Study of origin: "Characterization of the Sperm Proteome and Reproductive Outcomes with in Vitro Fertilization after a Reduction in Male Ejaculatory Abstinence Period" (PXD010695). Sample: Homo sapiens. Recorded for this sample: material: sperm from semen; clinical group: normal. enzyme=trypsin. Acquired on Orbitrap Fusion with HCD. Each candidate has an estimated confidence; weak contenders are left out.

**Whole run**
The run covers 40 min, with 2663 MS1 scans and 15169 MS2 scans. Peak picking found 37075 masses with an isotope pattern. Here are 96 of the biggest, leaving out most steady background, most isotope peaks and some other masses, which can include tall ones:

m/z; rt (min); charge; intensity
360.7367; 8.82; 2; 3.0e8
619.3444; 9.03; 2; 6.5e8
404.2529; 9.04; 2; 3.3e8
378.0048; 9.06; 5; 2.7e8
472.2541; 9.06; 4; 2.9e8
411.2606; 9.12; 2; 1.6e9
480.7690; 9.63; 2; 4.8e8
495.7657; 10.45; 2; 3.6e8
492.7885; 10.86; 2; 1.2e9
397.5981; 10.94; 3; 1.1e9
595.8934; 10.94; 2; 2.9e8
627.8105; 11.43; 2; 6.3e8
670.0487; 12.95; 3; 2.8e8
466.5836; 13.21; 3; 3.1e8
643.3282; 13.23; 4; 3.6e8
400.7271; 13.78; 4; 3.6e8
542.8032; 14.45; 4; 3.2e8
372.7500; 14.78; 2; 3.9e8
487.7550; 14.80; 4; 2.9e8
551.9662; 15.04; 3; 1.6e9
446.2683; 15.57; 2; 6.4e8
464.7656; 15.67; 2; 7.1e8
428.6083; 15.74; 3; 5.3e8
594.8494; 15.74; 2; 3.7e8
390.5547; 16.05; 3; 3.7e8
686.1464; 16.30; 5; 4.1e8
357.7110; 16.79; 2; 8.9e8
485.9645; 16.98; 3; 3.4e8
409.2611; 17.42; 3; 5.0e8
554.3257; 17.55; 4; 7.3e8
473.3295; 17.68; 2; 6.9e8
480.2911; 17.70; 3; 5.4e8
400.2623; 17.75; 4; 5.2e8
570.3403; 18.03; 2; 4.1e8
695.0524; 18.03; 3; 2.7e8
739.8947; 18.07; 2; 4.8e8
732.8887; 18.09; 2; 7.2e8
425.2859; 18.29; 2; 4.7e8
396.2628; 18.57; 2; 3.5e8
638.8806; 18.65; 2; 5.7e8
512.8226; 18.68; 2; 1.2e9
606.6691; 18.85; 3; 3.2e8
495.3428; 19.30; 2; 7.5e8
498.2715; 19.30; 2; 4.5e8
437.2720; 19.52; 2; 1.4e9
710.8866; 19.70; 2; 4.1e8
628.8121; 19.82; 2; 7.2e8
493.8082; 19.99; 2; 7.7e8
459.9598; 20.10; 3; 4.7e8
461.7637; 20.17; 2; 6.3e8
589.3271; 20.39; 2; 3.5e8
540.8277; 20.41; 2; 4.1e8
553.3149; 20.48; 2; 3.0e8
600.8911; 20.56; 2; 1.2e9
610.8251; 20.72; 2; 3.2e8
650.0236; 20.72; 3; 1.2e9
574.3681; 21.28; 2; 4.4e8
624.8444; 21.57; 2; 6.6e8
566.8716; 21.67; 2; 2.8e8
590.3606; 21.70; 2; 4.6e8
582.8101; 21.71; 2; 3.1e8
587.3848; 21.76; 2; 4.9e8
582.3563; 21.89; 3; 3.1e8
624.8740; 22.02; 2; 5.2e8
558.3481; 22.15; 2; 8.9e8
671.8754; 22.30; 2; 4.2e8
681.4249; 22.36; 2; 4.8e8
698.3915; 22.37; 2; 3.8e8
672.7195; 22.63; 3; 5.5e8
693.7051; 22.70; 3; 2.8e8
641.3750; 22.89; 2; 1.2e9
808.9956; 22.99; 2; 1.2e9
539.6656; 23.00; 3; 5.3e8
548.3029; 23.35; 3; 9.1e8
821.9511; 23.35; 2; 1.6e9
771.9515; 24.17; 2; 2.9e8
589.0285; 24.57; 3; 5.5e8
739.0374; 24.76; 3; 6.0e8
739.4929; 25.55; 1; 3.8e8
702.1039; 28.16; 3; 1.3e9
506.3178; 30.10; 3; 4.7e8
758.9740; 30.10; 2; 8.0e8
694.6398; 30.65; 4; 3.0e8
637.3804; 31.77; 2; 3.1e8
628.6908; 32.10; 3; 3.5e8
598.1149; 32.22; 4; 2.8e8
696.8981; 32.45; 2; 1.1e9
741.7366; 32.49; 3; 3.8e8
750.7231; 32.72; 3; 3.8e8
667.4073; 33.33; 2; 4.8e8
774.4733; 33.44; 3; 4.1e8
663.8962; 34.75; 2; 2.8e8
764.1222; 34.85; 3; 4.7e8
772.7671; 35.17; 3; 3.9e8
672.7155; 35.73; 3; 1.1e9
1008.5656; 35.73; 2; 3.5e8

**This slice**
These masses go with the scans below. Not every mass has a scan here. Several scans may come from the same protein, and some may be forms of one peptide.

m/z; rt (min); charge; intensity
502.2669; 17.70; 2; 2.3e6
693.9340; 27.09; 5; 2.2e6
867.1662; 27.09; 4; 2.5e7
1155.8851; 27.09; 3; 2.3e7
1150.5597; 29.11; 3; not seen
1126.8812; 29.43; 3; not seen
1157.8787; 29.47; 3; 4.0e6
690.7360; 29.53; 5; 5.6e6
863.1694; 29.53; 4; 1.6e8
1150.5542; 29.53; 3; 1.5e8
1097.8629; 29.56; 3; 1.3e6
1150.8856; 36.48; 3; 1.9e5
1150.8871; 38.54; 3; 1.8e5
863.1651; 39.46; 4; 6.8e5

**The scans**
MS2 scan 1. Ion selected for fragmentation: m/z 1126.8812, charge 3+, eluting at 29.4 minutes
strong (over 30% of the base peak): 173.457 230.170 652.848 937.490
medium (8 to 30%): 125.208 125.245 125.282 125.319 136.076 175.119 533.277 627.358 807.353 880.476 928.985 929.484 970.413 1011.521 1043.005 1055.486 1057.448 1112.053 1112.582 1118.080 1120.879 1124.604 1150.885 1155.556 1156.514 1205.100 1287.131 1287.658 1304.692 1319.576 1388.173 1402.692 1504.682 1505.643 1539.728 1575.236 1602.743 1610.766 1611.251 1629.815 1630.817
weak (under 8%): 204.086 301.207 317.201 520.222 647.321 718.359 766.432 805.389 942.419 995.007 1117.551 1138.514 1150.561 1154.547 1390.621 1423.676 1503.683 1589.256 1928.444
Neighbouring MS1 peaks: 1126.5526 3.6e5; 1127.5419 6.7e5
First choice: (tmt)-SSENC(cam)YSVYADQVNIDYLMNRPQNLR [high]
Matched peaks:
652.848 y10++
937.490 y15++
230.170 cleaved tag
627.358 y5
175.119 y1
1120.879 precursor-H2O+++
1156.514 b8
1505.643 b11
1057.448 b7
136.076 Y immonium
929.484 y15-NH3++ isotope
1402.692 y11-NH3
1304.692 y10
1287.658 y10-NH3
1630.817 y13-NH3 isotope
1011.521 y8-NH3
1602.743 b25++
1319.576 b9
970.413 b6
880.476 y7-NH3
1205.100 y20++
928.985 y15-NH3++
533.277 b3
1629.815 y13-NH3
807.353 b5
1124.604 y9-NH3
1112.053 y18++
647.321 b4
942.419 a6
766.432 y6-NH3
1138.514 b8-H2O
1390.621 b10
317.201 b1
995.007 y16++
1423.676 y23++

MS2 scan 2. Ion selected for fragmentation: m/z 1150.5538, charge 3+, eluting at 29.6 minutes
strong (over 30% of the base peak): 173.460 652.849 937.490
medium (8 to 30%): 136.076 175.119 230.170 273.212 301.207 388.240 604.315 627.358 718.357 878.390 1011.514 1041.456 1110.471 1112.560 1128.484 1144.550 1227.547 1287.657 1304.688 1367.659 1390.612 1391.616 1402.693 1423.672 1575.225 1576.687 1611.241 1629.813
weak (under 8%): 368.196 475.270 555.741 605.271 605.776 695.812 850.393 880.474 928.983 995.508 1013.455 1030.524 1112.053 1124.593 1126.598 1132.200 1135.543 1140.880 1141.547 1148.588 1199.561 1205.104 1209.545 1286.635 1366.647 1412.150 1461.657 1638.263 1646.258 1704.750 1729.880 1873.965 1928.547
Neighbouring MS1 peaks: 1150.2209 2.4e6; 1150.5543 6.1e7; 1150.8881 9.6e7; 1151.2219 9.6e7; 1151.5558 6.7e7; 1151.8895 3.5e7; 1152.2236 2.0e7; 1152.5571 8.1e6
Relative to scan 1, this peptide measures about 71.02 Da heavier. The peaks in common include scan 1's y1, y5, y10, y10++, y15++, y18++, y20++ and y23++. Moved by the same mass: that scan's b5 to 878.390 (b6 here), b7 to 1128.484 (b8 here), b8 to 1227.547 (b9 here), b9 to 1390.612 (b10 here), b10 to 1461.657 (b11 here).
First choice: (tmt)-ASSENC(cam)YSVYADQVNIDYLMNRPQNLR [very high]
Matched peaks:
652.849 y10++
937.490 y15++
627.358 y5
1576.687 b12
1227.547 b9
1128.484 b8
175.119 y1
878.390 b6
1144.550 precursor-H2O+++
230.170 cleaved tag
301.207 b1
604.315 b4
1402.693 y11-NH3
1304.688 y10
1011.514 y8-NH3
718.357 b5
388.240 b2
1287.657 y10-NH3
1110.471 b8-H2O
136.076 Y immonium
1423.672 y23++
1629.813 y13-NH3
1041.456 b7
1112.560 y18++ isotope
1391.616 b10 isotope
1390.612 b10
1575.225 y26++
273.212 a1
880.474 y7-NH3
1209.545 b9-H2O
928.983 y15-NH3++
1124.593 y9-NH3
1638.263 b26++
1030.524 y17++
1366.647 y22++
850.393 a6
1112.053 y18++
1205.104 y20++
1461.657 b11
1013.455 a7
1199.561 a9
475.270 b3
1412.150 b22++
1704.750 b13
1873.965 y15
1286.635 y21++

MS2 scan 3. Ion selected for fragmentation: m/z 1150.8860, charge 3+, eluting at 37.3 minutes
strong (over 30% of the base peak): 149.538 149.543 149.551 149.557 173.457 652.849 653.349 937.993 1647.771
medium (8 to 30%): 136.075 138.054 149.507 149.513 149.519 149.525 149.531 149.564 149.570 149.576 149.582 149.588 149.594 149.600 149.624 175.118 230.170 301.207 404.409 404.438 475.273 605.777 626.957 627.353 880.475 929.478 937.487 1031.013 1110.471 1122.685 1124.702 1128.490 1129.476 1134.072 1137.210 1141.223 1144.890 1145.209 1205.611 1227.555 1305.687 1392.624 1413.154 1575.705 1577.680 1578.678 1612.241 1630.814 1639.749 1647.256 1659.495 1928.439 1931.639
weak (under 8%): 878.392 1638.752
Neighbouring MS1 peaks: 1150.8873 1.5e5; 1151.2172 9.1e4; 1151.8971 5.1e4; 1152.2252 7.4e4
First choice: (tmt)-ASSENC(cam)YSVYADQVN(deam)IDYLMNRPQNLR [very low]; or (tmt)-ASSENC(cam)YSVYADQVNIDYLMNRPQNLR picked at isotope +1 [very low]; or (tmt)-ASSENC(cam)YSVYADQVNIDYLMN(deam)RPQNLR [very low]
Matched peaks, taking the likeliest candidate:
653.349 y10++ isotope
937.993 y15++
652.849 y10++
1145.209 precursor-NH3+++
230.170 cleaved tag
1227.555 b9
136.075 Y immonium
301.207 b1
175.118 y1
929.478 y15-NH3++
1205.611 y20++
627.353 y5
1128.490 b8
1031.013 y17++
1144.890 precursor-H2O+++
1110.471 b8-H2O
1630.814 y13-NH3
475.273 b3
880.475 y7-NH3
1575.705 y26++
1638.752 b26++
878.392 b6

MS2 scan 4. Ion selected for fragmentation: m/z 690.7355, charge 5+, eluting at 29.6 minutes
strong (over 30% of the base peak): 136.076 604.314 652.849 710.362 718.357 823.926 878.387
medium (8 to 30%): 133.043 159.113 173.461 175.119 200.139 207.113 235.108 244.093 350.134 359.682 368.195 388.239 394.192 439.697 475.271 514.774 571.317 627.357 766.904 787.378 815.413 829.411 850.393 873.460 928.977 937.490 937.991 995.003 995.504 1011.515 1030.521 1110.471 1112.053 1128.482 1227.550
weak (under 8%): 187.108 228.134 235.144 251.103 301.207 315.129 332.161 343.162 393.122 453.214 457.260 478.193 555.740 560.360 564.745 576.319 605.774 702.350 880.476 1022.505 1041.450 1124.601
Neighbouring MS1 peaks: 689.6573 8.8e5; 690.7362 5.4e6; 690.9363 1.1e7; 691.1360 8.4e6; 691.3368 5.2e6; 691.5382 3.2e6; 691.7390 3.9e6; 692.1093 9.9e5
Same neutral mass as scan 2, in a different charge state and at about the same time. The peaks in common include that scan's b8, b9, y1, y5, y10++, y15++, y17++ and y18++.
First choice: (tmt)-ASSENC(cam)YSVYADQVNIDYLMNRPQNLR [very high]
Matched peaks:
136.076 Y immonium
823.926 y13++
652.849 y10++
710.362 y11++
604.314 b4
718.357 b5
878.387 b6
995.504 y16++ isotope
873.460 y14++
766.904 y12++
1030.521 y17++
475.271 b3
995.003 y16++
1110.471 b8-H2O
937.991 y15++ isotope
627.357 y5
159.113 internal SV-CO
133.043 C(cam) immonium
850.393 a6
244.093 internal EN
571.317 y9++
175.119 y1
1011.515 y8-NH3
1112.053 y18++
937.490 y15++
928.977 y15-NH3++
207.113 internal YA-CO
235.108 internal YA
815.413 y13-NH3++
350.134 internal YAD
514.774 y8++
200.139 internal QV-CO
1128.482 b8
1227.550 b9
388.239 b2
880.476 y7-NH3
457.260 b3-H2O
187.108 internal SV
251.103 internal YS
576.319 a4
478.193 internal YADQ
228.134 internal QV
1041.450 b7
315.129 internal ADQ
1124.601 y9-NH3
343.162 internal DQV
301.207 b1

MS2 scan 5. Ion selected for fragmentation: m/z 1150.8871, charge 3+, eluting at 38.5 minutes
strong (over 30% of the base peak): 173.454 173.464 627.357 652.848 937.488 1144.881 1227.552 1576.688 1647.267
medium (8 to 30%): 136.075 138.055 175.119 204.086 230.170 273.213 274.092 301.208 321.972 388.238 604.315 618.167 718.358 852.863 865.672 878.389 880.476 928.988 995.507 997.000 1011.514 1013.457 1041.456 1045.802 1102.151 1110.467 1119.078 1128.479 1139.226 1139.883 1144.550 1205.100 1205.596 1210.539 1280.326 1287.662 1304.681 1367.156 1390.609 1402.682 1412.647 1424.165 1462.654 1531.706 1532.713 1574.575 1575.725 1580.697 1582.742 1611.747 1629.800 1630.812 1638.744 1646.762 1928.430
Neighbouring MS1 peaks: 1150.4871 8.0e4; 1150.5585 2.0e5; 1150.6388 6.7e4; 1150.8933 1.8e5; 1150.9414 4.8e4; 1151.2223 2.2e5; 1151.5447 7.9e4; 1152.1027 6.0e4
First choice: (tmt)-ASSENC(cam)YSVYADQVNIDYLMNRPQNLR picked at isotope +1 [low]; or (tmt)-ASSENC(cam)YSVYADQVN(deam)IDYLMNRPQNLR [very low]
The extra dalton could be deamidation or an isotope peak.
Matched peaks, taking the likeliest candidate:
652.848 y10++
937.488 y15++
1576.688 b12
1144.881 precursor-NH3+++
627.357 y5
1227.552 b9
301.208 b1
230.170 cleaved tag
718.358 b5
1205.596 y20++ isotope
136.075 Y immonium
878.389 b6
1041.456 b7
175.119 y1
1128.479 b8
1402.682 y11-NH3
273.213 a1
388.238 b2
1304.681 y10
1011.514 y8-NH3
928.988 y15-NH3++
1390.609 b10
604.315 b4
1630.812 y13-NH3 isotope
1110.467 b8-H2O
1205.100 y20++
1531.706 y25++
1013.457 a7
1144.550 precursor-H2O+++
1210.539 b9-NH3
880.476 y7-NH3
1629.800 y13-NH3
1287.662 y10-NH3

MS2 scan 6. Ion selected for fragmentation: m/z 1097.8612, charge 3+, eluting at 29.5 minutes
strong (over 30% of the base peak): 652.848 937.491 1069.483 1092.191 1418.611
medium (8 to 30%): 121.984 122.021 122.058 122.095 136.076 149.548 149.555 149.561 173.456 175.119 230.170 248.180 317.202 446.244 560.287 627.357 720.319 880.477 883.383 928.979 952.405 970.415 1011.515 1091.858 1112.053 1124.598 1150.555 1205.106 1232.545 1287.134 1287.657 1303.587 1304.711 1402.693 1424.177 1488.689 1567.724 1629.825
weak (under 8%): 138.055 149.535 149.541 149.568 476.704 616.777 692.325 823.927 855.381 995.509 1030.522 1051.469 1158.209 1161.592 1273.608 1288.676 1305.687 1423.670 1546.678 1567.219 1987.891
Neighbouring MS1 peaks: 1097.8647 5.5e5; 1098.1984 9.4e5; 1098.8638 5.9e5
Against scan 1, this peptide measures about 87.06 Da lighter. Shared peaks include that scan's b1, y1, y5, y10++, y15++, y18++, y20++ and y23++. Moved by the same mass: scan 1's b10 to 1303.587 (b9 here), b11 to 1418.611 (b10 here).
First choice: (tmt)-SENC(cam)YSVYADQVNIDYLMNRPQNLR [very high]
Matched peaks:
652.848 y10++
937.491 y15++
1069.483 b7
1092.191 precursor-NH3+++
1418.611 b10
970.415 b6
627.357 y5
230.170 cleaved tag
175.119 y1
1232.545 b8
1287.657 y10-NH3
720.319 b4
136.076 Y immonium
883.383 b5
1402.693 y11-NH3
1011.515 y8-NH3
1424.177 y23++ isotope
446.244 b2
928.979 y15-NH3++
1112.053 y18++
1303.587 b9
952.405 b6-H2O
1629.825 y13-NH3
560.287 b3
1124.598 y9-NH3
1091.858 precursor-H2O+++
880.477 y7-NH3
317.202 b1
1205.106 y20++
1051.469 b7-H2O
1987.891 b15
1161.592 y19++
1546.678 b11
1030.522 y17++
1423.670 y23++
692.325 a4
823.927 y13++

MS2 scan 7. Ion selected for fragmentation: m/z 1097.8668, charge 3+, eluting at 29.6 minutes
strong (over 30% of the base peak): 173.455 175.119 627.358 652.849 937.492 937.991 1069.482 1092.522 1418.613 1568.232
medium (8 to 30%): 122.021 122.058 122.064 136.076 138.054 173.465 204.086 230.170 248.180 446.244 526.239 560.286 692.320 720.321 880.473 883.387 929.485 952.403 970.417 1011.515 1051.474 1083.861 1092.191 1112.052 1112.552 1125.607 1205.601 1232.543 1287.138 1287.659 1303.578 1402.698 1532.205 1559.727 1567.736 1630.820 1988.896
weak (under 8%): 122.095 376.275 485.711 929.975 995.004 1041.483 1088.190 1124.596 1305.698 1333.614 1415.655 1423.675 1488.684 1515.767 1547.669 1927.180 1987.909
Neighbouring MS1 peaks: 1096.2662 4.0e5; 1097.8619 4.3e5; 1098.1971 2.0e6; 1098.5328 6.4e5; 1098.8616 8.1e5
Same precursor as scan 6 and at about the same time. The peaks in common include that scan's b10, b15, y1, y5, y10++, y15++, y18++ and y23++.
First choice: (tmt)-SENC(cam)YSVYADQVNIDYLMNRPQNLR [very high]
Matched peaks:
652.849 y10++
1092.522 precursor-NH3+++ isotope
937.991 y15++ isotope
937.492 y15++
1069.482 b7
175.119 y1
627.358 y5
1418.613 b10
230.170 cleaved tag
1092.191 precursor-NH3+++
136.076 Y immonium
970.417 b6
1402.698 y11-NH3
1232.543 b8
1112.552 y18++ isotope
1011.515 y8-NH3
720.321 b4
883.387 b5
1287.659 y10-NH3
692.320 a4
952.403 b6-H2O
446.244 b2
1303.578 b9
560.286 b3
1125.607 y9-NH3 isotope
1112.052 y18++
1051.474 b7-H2O
880.473 y7-NH3
1423.675 y23++
1041.483 a7
1987.909 b15
995.004 y16++
1124.596 y9-NH3
1515.767 y12-NH3

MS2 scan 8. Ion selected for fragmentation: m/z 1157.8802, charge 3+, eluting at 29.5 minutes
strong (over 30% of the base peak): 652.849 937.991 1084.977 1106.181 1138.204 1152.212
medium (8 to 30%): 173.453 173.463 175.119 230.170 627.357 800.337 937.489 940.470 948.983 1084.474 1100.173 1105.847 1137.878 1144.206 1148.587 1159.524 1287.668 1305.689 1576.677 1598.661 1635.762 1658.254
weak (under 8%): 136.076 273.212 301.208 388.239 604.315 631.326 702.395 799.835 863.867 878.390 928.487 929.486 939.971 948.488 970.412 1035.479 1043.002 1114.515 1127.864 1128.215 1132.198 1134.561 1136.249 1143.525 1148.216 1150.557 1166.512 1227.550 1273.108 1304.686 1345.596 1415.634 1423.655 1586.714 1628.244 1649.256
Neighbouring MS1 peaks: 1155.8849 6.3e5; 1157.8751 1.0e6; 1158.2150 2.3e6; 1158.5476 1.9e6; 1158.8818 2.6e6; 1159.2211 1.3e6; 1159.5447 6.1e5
First choice: (tmt)-ASSENC(cam)YSVYADQVNIDYLMNRPQNLR + a sodium ion in place of a proton (+21.982 Da) (site open) [low]
Matched peaks:
1152.212 precursor-NH3+++
652.849 y10++
937.991 y15++ isotope
937.489 y15++
627.357 y5
1598.661 b12
175.119 y1
230.170 cleaved tag
1305.689 y10 isotope
1287.668 y10-NH3
301.208 b1
1304.686 y10
604.315 b4
273.212 a1
1649.256 b26++
1227.550 b9
388.239 b2
878.390 b6
928.487 y15-H2O++
136.076 Y immonium

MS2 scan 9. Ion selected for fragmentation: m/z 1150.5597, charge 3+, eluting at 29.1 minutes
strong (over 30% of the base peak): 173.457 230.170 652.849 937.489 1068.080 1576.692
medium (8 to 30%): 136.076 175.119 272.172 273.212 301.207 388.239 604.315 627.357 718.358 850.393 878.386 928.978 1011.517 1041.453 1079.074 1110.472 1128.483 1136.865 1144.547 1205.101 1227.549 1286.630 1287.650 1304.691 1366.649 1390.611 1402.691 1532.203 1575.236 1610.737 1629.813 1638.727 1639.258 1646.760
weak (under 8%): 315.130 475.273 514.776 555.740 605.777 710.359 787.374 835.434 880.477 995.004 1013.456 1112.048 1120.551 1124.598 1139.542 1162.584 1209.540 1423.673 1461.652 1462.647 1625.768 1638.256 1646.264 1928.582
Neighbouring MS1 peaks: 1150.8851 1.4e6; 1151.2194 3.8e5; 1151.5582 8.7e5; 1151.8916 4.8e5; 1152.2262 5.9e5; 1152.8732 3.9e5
The same neutral mass as scan 4, in a different charge state and at about the same time. Shared peaks include that scan's y1, y5, y8++, y10++, y11++, y15++, y16++ and y18++.
First choice: (tmt)-ASSENC(cam)YSVYADQVNIDYLMNRPQNLR [high]
Matched peaks:
652.849 y10++
937.489 y15++
230.170 cleaved tag
1576.692 b12
1227.549 b9
627.357 y5
175.119 y1
1128.483 b8
1041.453 b7
1304.691 y10
1144.547 precursor-H2O+++
878.386 b6
928.978 y15-NH3++
301.207 b1
1629.813 y13-NH3
718.358 b5
1011.517 y8-NH3
604.315 b4
1390.611 b10
136.076 Y immonium
1110.472 b8-H2O
1402.691 y11-NH3
1575.236 y26++
1286.630 y21++
273.212 a1
388.239 b2
1366.649 y22++
850.393 a6
1205.101 y20++
1423.673 y23++
1638.256 b26++
475.273 b3
880.477 y7-NH3
1013.456 a7
1124.598 y9-NH3
1462.647 b11 isotope
1461.652 b11
995.004 y16++
1209.540 b9-H2O
315.130 internal ADQ
710.359 y11++
1112.048 y18++
514.776 y8++

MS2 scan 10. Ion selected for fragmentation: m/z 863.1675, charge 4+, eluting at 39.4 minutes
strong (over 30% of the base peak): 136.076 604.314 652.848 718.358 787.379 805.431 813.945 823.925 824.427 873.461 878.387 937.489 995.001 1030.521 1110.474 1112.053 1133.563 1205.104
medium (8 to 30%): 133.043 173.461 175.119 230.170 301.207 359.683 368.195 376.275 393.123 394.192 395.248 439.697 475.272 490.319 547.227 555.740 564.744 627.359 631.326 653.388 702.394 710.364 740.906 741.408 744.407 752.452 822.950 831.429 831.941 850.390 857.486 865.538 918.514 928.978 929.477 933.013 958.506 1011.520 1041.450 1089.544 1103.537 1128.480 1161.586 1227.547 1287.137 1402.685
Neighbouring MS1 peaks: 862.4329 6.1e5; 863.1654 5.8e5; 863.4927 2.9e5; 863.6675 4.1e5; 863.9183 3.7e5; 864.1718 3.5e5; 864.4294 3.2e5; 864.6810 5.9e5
Same neutral mass as scan 4, in a different charge state, but 10 min later. Recurring here: that scan's y10++, y11++, y13++, y14++, y15++, y16++, y17++ and y18++.
First choice: (tmt)-ASSENC(cam)YSVYADQVNIDYLMNRPQNLR [very high]
Matched peaks:
1112.053 y18++
136.076 Y immonium
1030.521 y17++
995.001 y16++
878.387 b6
937.489 y15++
718.358 b5
652.848 y10++
1110.474 b8-H2O
824.427 y13++ isotope
604.314 b4
1205.104 y20++
823.925 y13++
873.461 y14++
1128.480 b8
1161.586 y19++
929.477 y15-NH3++ isotope
230.170 cleaved tag
1227.547 b9
928.978 y15-NH3++
133.043 C(cam) immonium
627.359 y5
175.119 y1
850.390 a6
1103.537 y18-NH3++
1041.450 b7
1402.685 y11-NH3
301.207 b1
475.272 b3
710.364 y11++
1011.520 y8-NH3

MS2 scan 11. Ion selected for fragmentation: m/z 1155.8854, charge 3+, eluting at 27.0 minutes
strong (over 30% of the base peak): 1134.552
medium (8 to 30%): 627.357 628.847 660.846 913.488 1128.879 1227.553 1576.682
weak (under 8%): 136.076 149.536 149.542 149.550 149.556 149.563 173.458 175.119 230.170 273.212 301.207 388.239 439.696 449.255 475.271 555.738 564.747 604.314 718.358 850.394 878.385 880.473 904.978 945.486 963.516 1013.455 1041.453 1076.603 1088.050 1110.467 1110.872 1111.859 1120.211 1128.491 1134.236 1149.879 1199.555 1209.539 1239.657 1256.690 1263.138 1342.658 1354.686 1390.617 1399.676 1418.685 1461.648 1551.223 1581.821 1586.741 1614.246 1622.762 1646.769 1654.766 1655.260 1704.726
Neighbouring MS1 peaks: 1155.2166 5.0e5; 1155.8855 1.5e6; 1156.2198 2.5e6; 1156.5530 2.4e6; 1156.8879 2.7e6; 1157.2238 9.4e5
Compared with scan 9, the neutral mass is about 15.98 Da heavier. The peaks in common include scan 9's b7, b8, b9, b10, b11, b12, y1 and y5. Moved by the same mass, divided by the ion's charge: scan 9's y10++ to 660.846, y15++ to 945.486.
First choice: (tmt)-ASSENC(cam)YSVYADQVNIDYLM(ox)NRPQNLR [very high]
Matched peaks:
1134.552 precursor-CH4SO+++
628.847 y10-CH4SO++
913.488 y15-CH4SO++
660.846 y10++
1227.553 b9
1576.682 b12
627.357 y5
175.119 y1
945.486 y15++
230.170 cleaved tag
1041.453 b7
878.385 b6
1128.491 b8
604.314 b4
301.207 b1
718.358 b5
1390.617 b10
136.076 Y immonium
1110.467 b8-H2O
1149.879 precursor-H2O+++
1256.690 y10-CH4SO
388.239 b2
1461.648 b11
1209.539 b9-H2O
273.212 a1
850.394 a6
475.271 b3
1418.685 y11-NH3
880.473 y7-NH3
1013.455 a7
449.255 y7++
1199.555 a9
1704.726 b13

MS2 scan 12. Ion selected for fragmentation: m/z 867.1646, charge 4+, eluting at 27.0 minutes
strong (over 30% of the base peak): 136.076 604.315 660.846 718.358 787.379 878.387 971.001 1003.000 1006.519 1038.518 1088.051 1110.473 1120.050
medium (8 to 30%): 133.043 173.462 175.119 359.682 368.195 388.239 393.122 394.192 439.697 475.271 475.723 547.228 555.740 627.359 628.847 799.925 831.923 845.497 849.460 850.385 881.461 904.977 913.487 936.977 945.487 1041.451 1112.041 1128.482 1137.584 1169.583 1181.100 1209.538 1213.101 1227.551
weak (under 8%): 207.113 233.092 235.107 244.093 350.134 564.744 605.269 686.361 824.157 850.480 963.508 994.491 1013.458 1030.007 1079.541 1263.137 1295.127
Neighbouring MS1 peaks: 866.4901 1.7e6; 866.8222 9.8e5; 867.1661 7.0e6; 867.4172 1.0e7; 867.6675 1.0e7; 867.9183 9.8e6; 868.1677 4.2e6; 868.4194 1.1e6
Same neutral mass as scan 11, in a different charge state and at about the same time. The peaks in common include scan 11's b6, b7, b8, b9, y1, y5, y10++ and y15++.
First choice: (tmt)-ASSENC(cam)YSVYADQVNIDYLM(ox)NRPQNLR [very high]
Matched peaks:
136.076 Y immonium
718.358 b5
878.387 b6
1088.051 y18-CH4SO++
1110.473 b8-H2O
1120.050 y18++
1006.519 y17-CH4SO++
604.315 b4
1038.518 y17++
971.001 y16-CH4SO++
1003.000 y16++
660.846 y10++
913.487 y15-CH4SO++
628.847 y10-CH4SO++
1128.482 b8
831.923 y13++
1181.100 y20-CH4SO++
799.925 y13-CH4SO++
1227.551 b9
945.487 y15++
1213.101 y20++
1041.451 b7
881.461 y14++
849.460 y14-CH4SO++
133.043 C(cam) immonium
1137.584 y19-CH4SO++
936.977 y15-NH3++
627.359 y5
475.271 b3
1169.583 y19++
175.119 y1
1209.538 b9-H2O
388.239 b2
244.093 internal EN
1013.458 a7
1030.007 y17-NH3++
350.134 internal YAD
235.107 internal YA
994.491 y16-NH3++
207.113 internal YA-CO

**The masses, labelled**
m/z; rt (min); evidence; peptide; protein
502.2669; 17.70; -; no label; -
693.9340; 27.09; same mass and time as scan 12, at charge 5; (tmt)-ASSENC(cam)YSVYADQVNIDYLM(ox)NRPQNLR; AKAP4
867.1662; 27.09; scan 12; (tmt)-ASSENC(cam)YSVYADQVNIDYLM(ox)NRPQNLR; AKAP4
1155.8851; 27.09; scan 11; (tmt)-ASSENC(cam)YSVYADQVNIDYLM(ox)NRPQNLR; AKAP4
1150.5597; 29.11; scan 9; (tmt)-ASSENC(cam)YSVYADQVNIDYLMNRPQNLR; AKAP4
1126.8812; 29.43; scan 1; (tmt)-SSENC(cam)YSVYADQVNIDYLMNRPQNLR; AKAP4
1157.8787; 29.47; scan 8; (tmt)-ASSENC(cam)YSVYADQVNIDYLMNRPQNLR + a sodium ion in place of a proton (+21.982 Da) (site open) (only a guess); AKAP4, if the peptide is right
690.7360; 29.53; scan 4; (tmt)-ASSENC(cam)YSVYADQVNIDYLMNRPQNLR; AKAP4
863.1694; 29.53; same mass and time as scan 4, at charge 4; (tmt)-ASSENC(cam)YSVYADQVNIDYLMNRPQNLR; AKAP4
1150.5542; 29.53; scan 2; (tmt)-ASSENC(cam)YSVYADQVNIDYLMNRPQNLR; AKAP4
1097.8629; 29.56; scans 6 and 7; (tmt)-SENC(cam)YSVYADQVNIDYLMNRPQNLR; AKAP4
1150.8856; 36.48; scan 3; (tmt)-ASSENC(cam)YSVYADQVN(deam)IDYLMNRPQNLR (only a guess); AKAP4, if the peptide is right
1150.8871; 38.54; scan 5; (tmt)-ASSENC(cam)YSVYADQVNIDYLMNRPQNLR picked at isotope +1 (uncertain); AKAP4
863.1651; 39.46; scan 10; (tmt)-ASSENC(cam)YSVYADQVNIDYLMNRPQNLR; AKAP4

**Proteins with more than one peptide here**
- Scans 1, 2, 4, 5, 6, 7, 9, 10, 11 and 12: 3 peptides of A-kinase anchor protein 4 (AKAP4, Q5JQC9). These scans cover residues 150-176 of its 854 residues. Scans 3 and 8 may belong here too.